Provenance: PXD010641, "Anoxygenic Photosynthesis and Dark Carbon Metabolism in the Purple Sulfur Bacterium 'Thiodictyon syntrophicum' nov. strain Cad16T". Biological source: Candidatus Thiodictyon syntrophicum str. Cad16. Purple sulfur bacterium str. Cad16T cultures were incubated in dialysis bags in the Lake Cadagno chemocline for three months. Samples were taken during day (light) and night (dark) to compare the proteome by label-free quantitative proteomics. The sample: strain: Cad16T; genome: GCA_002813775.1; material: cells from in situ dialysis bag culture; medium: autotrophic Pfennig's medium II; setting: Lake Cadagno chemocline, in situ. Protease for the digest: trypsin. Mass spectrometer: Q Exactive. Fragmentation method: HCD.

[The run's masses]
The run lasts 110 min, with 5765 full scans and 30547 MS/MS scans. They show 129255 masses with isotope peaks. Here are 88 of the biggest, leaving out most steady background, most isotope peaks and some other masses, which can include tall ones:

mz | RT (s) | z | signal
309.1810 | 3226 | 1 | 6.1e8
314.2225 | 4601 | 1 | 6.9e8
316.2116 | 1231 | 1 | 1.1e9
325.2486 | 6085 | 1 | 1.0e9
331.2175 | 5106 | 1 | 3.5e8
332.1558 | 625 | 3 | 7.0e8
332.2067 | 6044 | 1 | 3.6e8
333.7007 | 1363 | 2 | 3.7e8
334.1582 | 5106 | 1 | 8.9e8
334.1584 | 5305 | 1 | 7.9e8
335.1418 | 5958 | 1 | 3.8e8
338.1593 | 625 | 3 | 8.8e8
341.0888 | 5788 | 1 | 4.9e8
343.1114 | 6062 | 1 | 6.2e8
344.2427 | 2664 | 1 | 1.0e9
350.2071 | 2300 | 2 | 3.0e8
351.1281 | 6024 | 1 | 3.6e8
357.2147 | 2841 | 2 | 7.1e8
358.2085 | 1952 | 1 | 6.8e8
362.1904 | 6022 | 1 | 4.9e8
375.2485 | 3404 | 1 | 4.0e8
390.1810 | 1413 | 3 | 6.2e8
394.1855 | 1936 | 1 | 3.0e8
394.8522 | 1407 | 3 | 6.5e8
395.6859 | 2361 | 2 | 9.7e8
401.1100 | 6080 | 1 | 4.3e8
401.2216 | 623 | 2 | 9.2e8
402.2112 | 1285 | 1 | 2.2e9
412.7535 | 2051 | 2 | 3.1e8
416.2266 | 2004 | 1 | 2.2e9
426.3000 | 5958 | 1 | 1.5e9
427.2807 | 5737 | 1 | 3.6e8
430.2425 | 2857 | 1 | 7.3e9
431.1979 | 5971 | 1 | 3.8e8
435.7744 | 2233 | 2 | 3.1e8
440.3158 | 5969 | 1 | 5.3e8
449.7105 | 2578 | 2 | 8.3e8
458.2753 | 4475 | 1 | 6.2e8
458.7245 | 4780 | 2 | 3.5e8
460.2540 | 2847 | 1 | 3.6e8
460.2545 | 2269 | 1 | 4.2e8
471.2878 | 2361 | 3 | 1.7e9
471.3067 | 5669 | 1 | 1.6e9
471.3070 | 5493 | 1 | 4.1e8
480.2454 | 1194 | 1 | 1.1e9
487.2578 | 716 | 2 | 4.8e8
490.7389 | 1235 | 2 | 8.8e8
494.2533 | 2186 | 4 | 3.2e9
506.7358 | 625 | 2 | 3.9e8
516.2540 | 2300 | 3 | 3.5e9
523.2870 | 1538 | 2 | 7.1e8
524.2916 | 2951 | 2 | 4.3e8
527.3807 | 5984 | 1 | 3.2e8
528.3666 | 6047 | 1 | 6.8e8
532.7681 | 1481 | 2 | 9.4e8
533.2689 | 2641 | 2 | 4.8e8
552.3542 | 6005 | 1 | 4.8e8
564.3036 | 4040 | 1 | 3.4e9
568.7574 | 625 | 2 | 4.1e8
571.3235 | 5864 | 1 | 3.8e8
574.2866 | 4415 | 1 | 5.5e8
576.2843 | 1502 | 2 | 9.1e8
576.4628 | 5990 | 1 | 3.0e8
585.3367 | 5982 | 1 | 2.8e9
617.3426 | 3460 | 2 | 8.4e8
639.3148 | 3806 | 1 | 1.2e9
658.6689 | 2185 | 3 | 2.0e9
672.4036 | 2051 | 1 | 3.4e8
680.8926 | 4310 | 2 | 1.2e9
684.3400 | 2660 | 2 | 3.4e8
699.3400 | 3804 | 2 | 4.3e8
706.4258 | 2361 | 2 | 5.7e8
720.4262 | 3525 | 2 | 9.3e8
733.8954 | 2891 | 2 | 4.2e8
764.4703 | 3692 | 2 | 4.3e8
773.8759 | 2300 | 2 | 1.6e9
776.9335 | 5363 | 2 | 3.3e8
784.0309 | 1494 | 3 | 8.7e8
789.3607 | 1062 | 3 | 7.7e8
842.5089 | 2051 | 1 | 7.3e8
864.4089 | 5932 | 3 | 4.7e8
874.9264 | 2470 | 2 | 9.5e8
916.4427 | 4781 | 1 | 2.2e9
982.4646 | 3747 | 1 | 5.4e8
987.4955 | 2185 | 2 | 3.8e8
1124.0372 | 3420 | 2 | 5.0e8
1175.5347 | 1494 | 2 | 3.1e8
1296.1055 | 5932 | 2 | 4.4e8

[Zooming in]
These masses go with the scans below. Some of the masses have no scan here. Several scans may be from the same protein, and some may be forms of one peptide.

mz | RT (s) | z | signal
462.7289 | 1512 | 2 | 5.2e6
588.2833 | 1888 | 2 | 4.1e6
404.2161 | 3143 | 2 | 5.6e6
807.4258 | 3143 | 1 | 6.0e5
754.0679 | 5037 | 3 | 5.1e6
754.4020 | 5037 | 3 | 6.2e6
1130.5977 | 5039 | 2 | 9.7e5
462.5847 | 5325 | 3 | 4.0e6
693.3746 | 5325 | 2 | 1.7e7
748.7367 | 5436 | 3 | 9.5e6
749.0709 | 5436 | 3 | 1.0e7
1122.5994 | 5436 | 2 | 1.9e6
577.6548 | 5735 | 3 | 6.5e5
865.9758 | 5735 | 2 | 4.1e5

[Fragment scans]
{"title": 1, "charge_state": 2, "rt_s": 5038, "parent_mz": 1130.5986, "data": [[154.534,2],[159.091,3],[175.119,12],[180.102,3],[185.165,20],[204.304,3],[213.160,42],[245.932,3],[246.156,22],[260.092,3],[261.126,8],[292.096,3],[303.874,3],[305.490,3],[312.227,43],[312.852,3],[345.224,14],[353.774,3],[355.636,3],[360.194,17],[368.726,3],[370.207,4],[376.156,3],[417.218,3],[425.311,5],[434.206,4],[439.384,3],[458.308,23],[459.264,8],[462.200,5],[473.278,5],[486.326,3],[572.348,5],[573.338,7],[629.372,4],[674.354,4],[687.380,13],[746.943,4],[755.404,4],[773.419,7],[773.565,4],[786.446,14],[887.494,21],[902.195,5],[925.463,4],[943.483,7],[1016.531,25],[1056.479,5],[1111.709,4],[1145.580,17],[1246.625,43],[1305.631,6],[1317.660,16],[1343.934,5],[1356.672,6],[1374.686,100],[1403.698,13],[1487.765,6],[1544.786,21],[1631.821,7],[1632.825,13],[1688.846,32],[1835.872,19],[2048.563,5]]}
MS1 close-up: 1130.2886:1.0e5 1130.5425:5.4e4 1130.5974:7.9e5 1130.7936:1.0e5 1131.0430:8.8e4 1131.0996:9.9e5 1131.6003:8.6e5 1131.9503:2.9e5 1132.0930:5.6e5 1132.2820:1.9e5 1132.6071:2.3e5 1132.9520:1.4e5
Assignments: {"y13+": 1374.686, "b3+": 312.227, "y11+": 1246.625, "b2+": 213.160, "y17+": 1688.846, "y9+": 1016.531, "y4+": 458.308, "y2+": 246.156, "y15+": 1544.786, "y8+": 887.494, "a2+": 185.165, "y18+": 1835.872, "y10+": 1145.580, "int. VIM[+15.9949]": 360.194, "y12+": 1317.660, "y3+": 345.224, "y7+": 786.446, "y16+ 13C": 1632.825, "y6+": 687.380, "y1+": 175.119, "int. IM[+15.9949]": 261.126, "b8+": 773.419, "y16+": 1631.821, "y5+": 573.338, "y14+": 1487.765, "y13-H2O+": 1356.672, "int. IVIM[+15.9949]": 473.278, "b4+": 425.311, "b5+": 572.348, "b8-H2O+": 755.404, "b6+": 629.372, "int. VIM[+15.9949]G": 417.218, "int. M[+15.9949]GS": 292.096}
Leading candidate: VIVIM[+15.9949]GSGIGATEETVNDLVAR
Probability: 99%

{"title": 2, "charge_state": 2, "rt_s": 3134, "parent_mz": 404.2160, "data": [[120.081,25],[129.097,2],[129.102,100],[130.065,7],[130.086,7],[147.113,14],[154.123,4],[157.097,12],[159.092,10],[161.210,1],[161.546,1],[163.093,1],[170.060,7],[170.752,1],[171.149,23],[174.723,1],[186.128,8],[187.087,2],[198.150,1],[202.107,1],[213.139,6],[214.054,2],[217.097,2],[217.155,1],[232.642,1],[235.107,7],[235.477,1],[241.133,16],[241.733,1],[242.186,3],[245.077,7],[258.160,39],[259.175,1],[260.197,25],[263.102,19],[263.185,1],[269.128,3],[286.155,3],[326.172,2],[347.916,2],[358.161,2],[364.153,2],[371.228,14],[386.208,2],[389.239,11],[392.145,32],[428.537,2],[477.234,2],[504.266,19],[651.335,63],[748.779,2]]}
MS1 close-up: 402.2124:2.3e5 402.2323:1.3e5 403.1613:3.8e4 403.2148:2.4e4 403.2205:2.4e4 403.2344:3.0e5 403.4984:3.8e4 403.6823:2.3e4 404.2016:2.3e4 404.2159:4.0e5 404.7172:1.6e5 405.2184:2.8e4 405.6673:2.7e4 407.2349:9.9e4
Assignments: {"a2+": 129.102, "y5+": 651.335, "int. FDE": 392.145, "imm. F": 120.081, "y2+": 260.197, "int. FD": 263.102, "y4+": 504.266, "y1+": 147.113, "y3-H2O+": 371.228, "b2+": 157.097, "y3+": 389.239, "int. DE": 245.077, "int. FD-CO": 235.107, "y1-NH3+": 130.086, "b3-H2O+": 286.155, "y2-H2O+": 242.186, "y5++": 326.172, "int. DEL": 358.161}
Leading candidate: GVFDELK
Probability: 99%

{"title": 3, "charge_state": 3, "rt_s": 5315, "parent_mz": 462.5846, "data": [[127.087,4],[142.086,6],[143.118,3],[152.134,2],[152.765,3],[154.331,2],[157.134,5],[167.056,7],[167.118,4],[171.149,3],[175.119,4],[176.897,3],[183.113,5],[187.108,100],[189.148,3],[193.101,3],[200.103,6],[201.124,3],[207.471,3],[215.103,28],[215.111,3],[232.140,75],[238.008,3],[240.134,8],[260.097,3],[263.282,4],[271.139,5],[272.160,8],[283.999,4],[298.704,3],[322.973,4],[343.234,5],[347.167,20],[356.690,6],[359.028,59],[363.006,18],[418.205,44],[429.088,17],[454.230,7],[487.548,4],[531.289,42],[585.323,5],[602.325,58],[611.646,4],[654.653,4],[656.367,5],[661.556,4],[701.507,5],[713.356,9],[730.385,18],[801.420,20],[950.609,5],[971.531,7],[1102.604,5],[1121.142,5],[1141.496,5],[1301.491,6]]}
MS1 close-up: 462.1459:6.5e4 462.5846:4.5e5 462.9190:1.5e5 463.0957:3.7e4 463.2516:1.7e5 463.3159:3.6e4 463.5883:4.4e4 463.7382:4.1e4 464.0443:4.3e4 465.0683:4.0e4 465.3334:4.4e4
Assignments: {"a2+": 187.108, "y2+": 232.140, "y6+": 602.325, "y4+": 418.205, "y5+": 531.289, "b2+": 215.103, "y3+": 347.167, "y8+": 801.420, "y7+": 730.385, "y7-NH3+": 713.356, "int. TGL": 272.160, "y10+": 971.531, "b5-H2O+": 454.230, "y7-H2O++": 356.690, "int. AQ": 200.103, "int. AQA": 271.139, "b6+": 585.323, "b7+": 656.367, "int. VT-H2O": 183.113, "y1+": 175.119, "y2-NH3+": 215.111, "int. VT": 201.124}
Leading candidate: DVVTGLAQALADGR
Probability: 99%

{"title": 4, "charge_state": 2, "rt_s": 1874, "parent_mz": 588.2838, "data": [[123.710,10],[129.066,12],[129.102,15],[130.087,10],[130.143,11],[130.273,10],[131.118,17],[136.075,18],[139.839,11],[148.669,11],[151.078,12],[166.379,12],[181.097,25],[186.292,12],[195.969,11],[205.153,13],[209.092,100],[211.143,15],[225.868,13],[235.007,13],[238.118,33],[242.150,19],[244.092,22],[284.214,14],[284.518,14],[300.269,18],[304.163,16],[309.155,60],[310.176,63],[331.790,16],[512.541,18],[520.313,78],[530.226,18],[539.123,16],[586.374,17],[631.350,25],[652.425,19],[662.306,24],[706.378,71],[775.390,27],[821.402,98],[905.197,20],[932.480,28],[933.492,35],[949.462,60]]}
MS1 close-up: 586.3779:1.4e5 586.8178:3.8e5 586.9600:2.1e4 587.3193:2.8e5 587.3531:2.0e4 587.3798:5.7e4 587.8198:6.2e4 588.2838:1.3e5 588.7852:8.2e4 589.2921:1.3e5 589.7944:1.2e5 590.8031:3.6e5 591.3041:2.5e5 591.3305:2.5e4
Assignments: {"b2-H2O+": 209.092, "y7+": 821.402, "y4+": 520.313, "y6+": 706.378, "y2+": 310.176, "y9+": 949.462, "y5-H2O+": 631.350, "int. GAD": 244.092, "imm. Y": 136.075, "y1-H2O+": 129.102, "int. PL": 211.143, "int. GA": 129.066, "y1-NH3+": 130.087}
Leading candidate: EPGADGEPLYK
Probability: 99%

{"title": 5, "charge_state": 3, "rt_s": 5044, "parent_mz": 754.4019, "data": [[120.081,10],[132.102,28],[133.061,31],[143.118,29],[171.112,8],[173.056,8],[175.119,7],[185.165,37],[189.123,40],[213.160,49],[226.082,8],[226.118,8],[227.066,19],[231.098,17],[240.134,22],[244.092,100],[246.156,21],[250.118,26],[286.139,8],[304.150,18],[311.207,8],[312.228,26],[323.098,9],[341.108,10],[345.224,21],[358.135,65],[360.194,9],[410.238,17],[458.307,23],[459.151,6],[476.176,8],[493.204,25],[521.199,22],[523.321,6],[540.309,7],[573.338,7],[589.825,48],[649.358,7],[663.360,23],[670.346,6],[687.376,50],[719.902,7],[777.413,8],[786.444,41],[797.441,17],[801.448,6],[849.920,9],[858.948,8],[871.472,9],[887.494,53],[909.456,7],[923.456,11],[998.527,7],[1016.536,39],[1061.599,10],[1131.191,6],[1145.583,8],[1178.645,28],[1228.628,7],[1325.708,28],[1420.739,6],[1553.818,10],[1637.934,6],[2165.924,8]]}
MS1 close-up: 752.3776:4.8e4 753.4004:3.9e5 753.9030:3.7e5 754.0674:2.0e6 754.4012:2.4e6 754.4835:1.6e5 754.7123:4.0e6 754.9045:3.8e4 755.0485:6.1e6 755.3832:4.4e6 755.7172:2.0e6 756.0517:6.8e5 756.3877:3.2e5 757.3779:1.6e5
Assignments: {"y8+": 887.494, "y6+": 687.376, "b2+": 213.160, "y7+": 786.444, "y9+": 1016.536, "a2+": 185.165, "b3+": 312.228, "y4+": 458.307, "y3+": 345.224, "y2+": 246.156, "int. VIM[+15.9949]": 360.194, "y10+": 1145.583, "y9-H2O+": 998.527, "y5+": 573.338, "y1+": 175.119, "y6-NH3+": 670.346}
Leading candidate: VIVIM[+15.9949]GSGIGATEETVNDLVAR at M+1
Probability: 99%

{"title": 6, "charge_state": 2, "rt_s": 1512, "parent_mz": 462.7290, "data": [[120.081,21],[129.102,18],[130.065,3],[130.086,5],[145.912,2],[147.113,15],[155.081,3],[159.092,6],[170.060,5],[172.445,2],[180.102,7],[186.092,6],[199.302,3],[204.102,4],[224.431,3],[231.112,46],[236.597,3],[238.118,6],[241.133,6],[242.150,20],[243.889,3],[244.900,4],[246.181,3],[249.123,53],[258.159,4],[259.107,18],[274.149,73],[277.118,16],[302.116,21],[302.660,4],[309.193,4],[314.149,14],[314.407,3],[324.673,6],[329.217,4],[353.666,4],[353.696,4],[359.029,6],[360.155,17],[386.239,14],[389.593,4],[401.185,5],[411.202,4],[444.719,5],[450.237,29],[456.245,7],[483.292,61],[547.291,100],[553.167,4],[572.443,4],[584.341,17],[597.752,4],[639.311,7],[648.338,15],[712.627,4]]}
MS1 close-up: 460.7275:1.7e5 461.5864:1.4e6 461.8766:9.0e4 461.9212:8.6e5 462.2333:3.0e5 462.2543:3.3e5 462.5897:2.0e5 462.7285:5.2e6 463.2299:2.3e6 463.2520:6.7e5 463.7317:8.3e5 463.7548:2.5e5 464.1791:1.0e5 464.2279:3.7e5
Assignments: {"y5+": 547.291, "y5++": 274.149, "y5-CH4SO+": 483.292, "a2+": 249.123, "y4+": 450.237, "int. PGM[+15.9949]": 302.116, "imm. F": 120.081, "y5-CH4SO++": 242.150, "b2-H2O+": 259.107, "y1-H2O+": 129.102, "b3-H2O+": 360.155, "y6-CH4SO+": 584.341, "b2+": 277.118, "y6+": 648.338, "y1+": 147.113, "y4-CH4SO+": 386.239, "y6++": 324.673, "y1-NH3+": 130.086, "int. PGM[+15.9949]V": 401.185, "y3-CH4SO+": 329.217, "int. PG": 155.081, "y2+": 246.181}
Leading candidate: EFTPGM[+15.9949]VK
Probability: 99%

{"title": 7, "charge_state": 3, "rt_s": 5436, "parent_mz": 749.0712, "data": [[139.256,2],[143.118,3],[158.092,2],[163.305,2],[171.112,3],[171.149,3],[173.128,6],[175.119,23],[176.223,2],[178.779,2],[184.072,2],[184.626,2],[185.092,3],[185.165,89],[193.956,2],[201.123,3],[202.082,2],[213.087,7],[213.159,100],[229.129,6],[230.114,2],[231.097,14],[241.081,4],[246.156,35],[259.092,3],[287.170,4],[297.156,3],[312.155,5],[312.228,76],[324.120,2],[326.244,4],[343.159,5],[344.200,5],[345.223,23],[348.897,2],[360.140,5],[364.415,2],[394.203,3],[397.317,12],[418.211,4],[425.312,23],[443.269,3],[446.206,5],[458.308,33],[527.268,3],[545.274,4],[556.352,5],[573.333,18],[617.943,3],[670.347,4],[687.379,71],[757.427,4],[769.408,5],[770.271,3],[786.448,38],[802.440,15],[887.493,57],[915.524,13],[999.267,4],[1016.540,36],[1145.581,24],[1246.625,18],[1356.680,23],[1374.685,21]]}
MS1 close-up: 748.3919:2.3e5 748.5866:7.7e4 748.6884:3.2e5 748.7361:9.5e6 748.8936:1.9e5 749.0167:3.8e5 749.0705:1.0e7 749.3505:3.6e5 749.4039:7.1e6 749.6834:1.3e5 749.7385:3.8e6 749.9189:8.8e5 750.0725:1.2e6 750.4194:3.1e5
Assignments: {"b2+": 213.159, "a2+": 185.165, "b3+": 312.228, "y6+": 687.379, "y8+": 887.493, "y7+": 786.448, "y9+": 1016.540, "y2+": 246.156, "y4+": 458.308, "y10+": 1145.581, "b4+": 425.312, "y3+": 345.223, "y13-H2O+": 1356.680, "y1+": 175.119, "y13+": 1374.685, "y11+": 1246.625, "y5+": 573.333, "int. TE": 231.097, "a4+": 397.317, "int. TE-H2O": 213.087, "y2-NH3+": 229.129, "int. TV-CO": 173.128, "int. TEE": 360.140, "int. VIM": 344.200, "b5+": 556.352, "int. NDL": 343.159, "y5++": 287.170, "y6-NH3+": 670.347, "b8+": 757.427, "int. IVI": 326.244, "int. EE-H2O": 241.081, "int. GI-CO": 143.118, "int. GI": 171.112, "int. EE": 259.092, "int. TV": 201.123, "int. GAT": 230.114, "int. GSG-H2O": 184.072, "int. GSG": 202.082, "y1-NH3+": 158.092}
Leading candidate: VIVIMGSGIGATEETVNDLVAR at M+1
Probability: 99%

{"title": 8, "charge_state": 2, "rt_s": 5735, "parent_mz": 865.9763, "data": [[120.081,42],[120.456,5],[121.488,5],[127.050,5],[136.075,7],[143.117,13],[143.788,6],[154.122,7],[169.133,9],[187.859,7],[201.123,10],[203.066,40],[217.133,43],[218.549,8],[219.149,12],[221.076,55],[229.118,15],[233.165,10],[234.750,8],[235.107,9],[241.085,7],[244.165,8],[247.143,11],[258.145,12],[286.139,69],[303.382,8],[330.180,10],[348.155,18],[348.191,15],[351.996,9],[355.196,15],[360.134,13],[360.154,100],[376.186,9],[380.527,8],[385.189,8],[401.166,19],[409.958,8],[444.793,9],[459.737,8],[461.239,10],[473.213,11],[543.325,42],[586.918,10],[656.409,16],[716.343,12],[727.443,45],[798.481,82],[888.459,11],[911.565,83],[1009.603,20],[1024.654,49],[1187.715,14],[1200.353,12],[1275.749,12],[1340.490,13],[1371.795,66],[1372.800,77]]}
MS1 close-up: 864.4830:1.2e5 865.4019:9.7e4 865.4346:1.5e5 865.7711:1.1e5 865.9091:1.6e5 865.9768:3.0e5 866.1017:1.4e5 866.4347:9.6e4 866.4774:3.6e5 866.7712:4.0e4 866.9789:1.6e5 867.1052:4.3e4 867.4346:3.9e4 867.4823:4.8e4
Assignments: {"b3+": 360.154, "y9+": 911.565, "y8+": 798.481, "y13+ 13C": 1372.800, "y13+": 1371.795, "y10+": 1024.654, "y7+": 727.443, "a2+": 217.133, "imm. F": 120.081, "y5+": 543.325, "int. PSY": 348.155, "y6+": 656.409, "y11+": 1187.715, "y3-NH3+": 330.180, "int. VT": 201.123, "int. PSYL": 461.239, "imm. Y": 136.075}
Leading candidate: PFDPSYLLAALPVTAR
Probability: 99%

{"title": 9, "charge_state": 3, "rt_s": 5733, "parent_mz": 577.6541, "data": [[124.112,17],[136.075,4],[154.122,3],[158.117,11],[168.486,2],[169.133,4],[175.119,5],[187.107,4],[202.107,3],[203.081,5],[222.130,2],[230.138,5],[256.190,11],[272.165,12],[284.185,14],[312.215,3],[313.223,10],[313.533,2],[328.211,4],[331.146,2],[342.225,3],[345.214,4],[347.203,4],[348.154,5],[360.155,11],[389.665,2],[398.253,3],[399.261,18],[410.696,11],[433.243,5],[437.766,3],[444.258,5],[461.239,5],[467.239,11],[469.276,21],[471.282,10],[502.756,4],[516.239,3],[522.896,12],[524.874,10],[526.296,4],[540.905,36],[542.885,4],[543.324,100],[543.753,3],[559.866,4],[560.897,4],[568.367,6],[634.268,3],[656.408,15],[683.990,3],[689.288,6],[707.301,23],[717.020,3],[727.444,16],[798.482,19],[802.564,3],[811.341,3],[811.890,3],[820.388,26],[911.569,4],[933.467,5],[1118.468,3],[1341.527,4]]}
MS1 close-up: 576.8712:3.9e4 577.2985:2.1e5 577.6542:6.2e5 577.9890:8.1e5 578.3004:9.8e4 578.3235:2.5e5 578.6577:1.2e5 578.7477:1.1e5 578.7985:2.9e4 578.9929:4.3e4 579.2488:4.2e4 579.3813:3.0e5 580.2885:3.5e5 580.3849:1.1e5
The same neutral mass as scan 8, at another charge and at about the same time. Recurring here: scan 8's b3+, y5+, y6+, y7+, y8+ and y9+.
Assignments: {"y5+": 543.324, "b7+": 820.388, "b6+": 707.301, "y8+": 798.482, "y7+": 727.444, "y6+": 656.408, "y5++": 272.165, "b3+": 360.155, "b6-H2O+": 689.288, "int. PSY": 348.154, "int. PSYL": 461.239, "y1+": 175.119, "b8+": 933.467, "y5-NH3+": 526.296, "imm. Y": 136.075, "y3+": 347.203, "y9+": 911.569}
Leading candidate: PFDPSYLLAALPVTAR
Probability: 99%

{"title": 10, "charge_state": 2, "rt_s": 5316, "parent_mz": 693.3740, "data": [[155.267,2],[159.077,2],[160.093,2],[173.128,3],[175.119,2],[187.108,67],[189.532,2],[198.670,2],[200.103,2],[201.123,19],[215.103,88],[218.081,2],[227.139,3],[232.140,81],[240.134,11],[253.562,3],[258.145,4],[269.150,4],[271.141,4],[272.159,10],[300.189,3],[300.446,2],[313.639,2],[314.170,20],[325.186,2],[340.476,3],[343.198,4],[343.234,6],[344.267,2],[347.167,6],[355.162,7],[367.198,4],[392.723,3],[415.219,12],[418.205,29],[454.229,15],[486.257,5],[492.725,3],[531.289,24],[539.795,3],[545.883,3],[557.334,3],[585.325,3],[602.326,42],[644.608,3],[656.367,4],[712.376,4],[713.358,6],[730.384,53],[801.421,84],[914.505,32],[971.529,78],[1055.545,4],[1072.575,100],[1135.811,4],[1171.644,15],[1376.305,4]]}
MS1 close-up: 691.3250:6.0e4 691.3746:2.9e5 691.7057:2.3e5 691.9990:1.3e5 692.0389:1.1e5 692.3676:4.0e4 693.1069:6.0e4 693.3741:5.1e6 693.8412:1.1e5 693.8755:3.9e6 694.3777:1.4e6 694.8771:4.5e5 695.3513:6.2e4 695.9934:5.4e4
The same neutral mass as scan 3, at another charge and at about the same time. Shared peaks include scan 3's y2+, y3+, y4+, y5+, y6+, y7+, y8+ and y10+.
Assignments: {"y11+": 1072.575, "b2+": 215.103, "y8+": 801.421, "y2+": 232.140, "y10+": 971.529, "a2+": 187.108, "y7+": 730.384, "y6+": 602.326, "y9+": 914.505, "y4+": 418.205, "y5+": 531.289, "b3+": 314.170, "int. VT": 201.123, "b5-H2O+": 454.229, "y12+": 1171.644, "b4+": 415.219, "int. VTG-H2O": 240.134, "int. TGL": 272.159, "y3+": 347.167, "y7-NH3+": 713.358, "int. TGLA": 343.198, "y7-H2O+": 712.376, "b7+": 656.367, "y11-NH3+": 1055.545, "int. VTG": 258.145, "int. AQA": 271.141, "a6+": 557.334, "b6+": 585.325, "int. VVT": 300.189, "int. VT-CO": 173.128, "int. TG": 159.077, "int. AQ": 200.103, "y1+": 175.119}
Leading candidate: DVVTGLAQALADGR
Probability: 99%

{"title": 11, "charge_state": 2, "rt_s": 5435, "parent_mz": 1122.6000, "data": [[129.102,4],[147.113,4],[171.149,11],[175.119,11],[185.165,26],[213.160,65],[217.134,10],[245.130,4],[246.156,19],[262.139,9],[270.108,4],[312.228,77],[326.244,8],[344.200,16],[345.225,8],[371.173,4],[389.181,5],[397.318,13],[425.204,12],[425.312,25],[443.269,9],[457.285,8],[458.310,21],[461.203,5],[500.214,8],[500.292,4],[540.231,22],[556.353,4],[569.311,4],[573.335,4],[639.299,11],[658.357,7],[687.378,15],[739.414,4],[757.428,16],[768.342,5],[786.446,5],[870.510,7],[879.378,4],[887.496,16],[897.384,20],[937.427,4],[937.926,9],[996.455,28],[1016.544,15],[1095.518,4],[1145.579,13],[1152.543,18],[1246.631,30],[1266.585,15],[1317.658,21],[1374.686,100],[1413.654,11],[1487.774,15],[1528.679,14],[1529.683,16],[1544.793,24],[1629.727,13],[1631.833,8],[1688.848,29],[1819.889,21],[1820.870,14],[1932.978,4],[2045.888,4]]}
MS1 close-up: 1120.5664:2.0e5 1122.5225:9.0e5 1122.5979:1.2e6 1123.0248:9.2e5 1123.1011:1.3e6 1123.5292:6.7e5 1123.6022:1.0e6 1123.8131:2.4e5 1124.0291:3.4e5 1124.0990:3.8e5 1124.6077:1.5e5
Against scan 1, this peptide measures about 16.00 Da lighter. Recurring here: that scan's y10+, y11+, y12+, y13+, y14+, y15+, y16+ and y17+. Shifted by that mass: scan 1's b5+ to 556.353, b8+ to 757.428, y18+ to 1819.889.
Assignments: {"y13+": 1374.686, "b3+": 312.228, "b2+": 213.160, "y11+": 1246.631, "y17+": 1688.848, "a2+": 185.165, "b4+": 425.312, "y15+": 1544.793, "y4+": 458.310, "y12+": 1317.658, "y18+": 1819.889, "y2+": 246.156, "b8+": 757.428, "int. VIM": 344.200, "y8+": 887.496, "y9+": 1016.544, "y14+": 1487.774, "y6+": 687.378, "y10+": 1145.579, "a4+": 397.318, "y1+": 175.119, "int. IVI": 326.244, "y3+": 345.225, "int. IVIM": 457.285, "y16+": 1631.833, "b9+": 870.510, "y7+": 786.446, "b5+": 556.353, "b8-H2O+": 739.414, "y19+": 1932.978, "y5+": 573.335, "int. IM": 245.130}
Leading candidate: VIVIMGSGIGATEETVNDLVAR
Probability: 99%

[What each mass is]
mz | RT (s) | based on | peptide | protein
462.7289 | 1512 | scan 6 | EFTPGM[+15.9949]VK | Pyruvate-flavodoxin oxidoreductase (A0A2K8U3Z8)
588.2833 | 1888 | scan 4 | EPGADGEPLYK | Pyruvate-flavodoxin oxidoreductase (A0A2K8U3Z8)
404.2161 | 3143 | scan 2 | GVFDELK | Pyruvate-flavodoxin oxidoreductase (A0A2K8U3Z8)
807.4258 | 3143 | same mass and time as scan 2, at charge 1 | GVFDELK | Pyruvate-flavodoxin oxidoreductase (A0A2K8U3Z8)
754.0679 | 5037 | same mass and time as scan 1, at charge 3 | VIVIM[+15.9949]GSGIGATEETVNDLVAR | Pyruvate-flavodoxin oxidoreductase (A0A2K8U3Z8)
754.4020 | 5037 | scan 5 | VIVIM[+15.9949]GSGIGATEETVNDLVAR at M+1 | Pyruvate-flavodoxin oxidoreductase (A0A2K8U3Z8)
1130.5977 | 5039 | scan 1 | VIVIM[+15.9949]GSGIGATEETVNDLVAR | Pyruvate-flavodoxin oxidoreductase (A0A2K8U3Z8)
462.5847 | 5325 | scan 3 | DVVTGLAQALADGR | Pyruvate-flavodoxin oxidoreductase (A0A2K8U3Z8)
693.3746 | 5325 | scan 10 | DVVTGLAQALADGR | Pyruvate-flavodoxin oxidoreductase (A0A2K8U3Z8)
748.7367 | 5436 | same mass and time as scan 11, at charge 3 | VIVIMGSGIGATEETVNDLVAR | Pyruvate-flavodoxin oxidoreductase (A0A2K8U3Z8)
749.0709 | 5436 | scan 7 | VIVIMGSGIGATEETVNDLVAR at M+1 | Pyruvate-flavodoxin oxidoreductase (A0A2K8U3Z8)
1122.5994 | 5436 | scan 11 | VIVIMGSGIGATEETVNDLVAR | Pyruvate-flavodoxin oxidoreductase (A0A2K8U3Z8)
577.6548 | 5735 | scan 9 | PFDPSYLLAALPVTAR | Pyruvate-flavodoxin oxidoreductase (A0A2K8U3Z8)
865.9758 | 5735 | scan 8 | PFDPSYLLAALPVTAR | Pyruvate-flavodoxin oxidoreductase (A0A2K8U3Z8)

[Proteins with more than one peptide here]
- Scans 1, 2, 3, 4, 5, 6, 7, 8, 9, 10 and 11: 6 peptides of Pyruvate-flavodoxin oxidoreductase (THSYN_04340, A0A2K8U3Z8, Candidatus Thiodictyon). These scans cover residues 274-295, 309-324, 334-358 and 376-390 of its 1199 residues.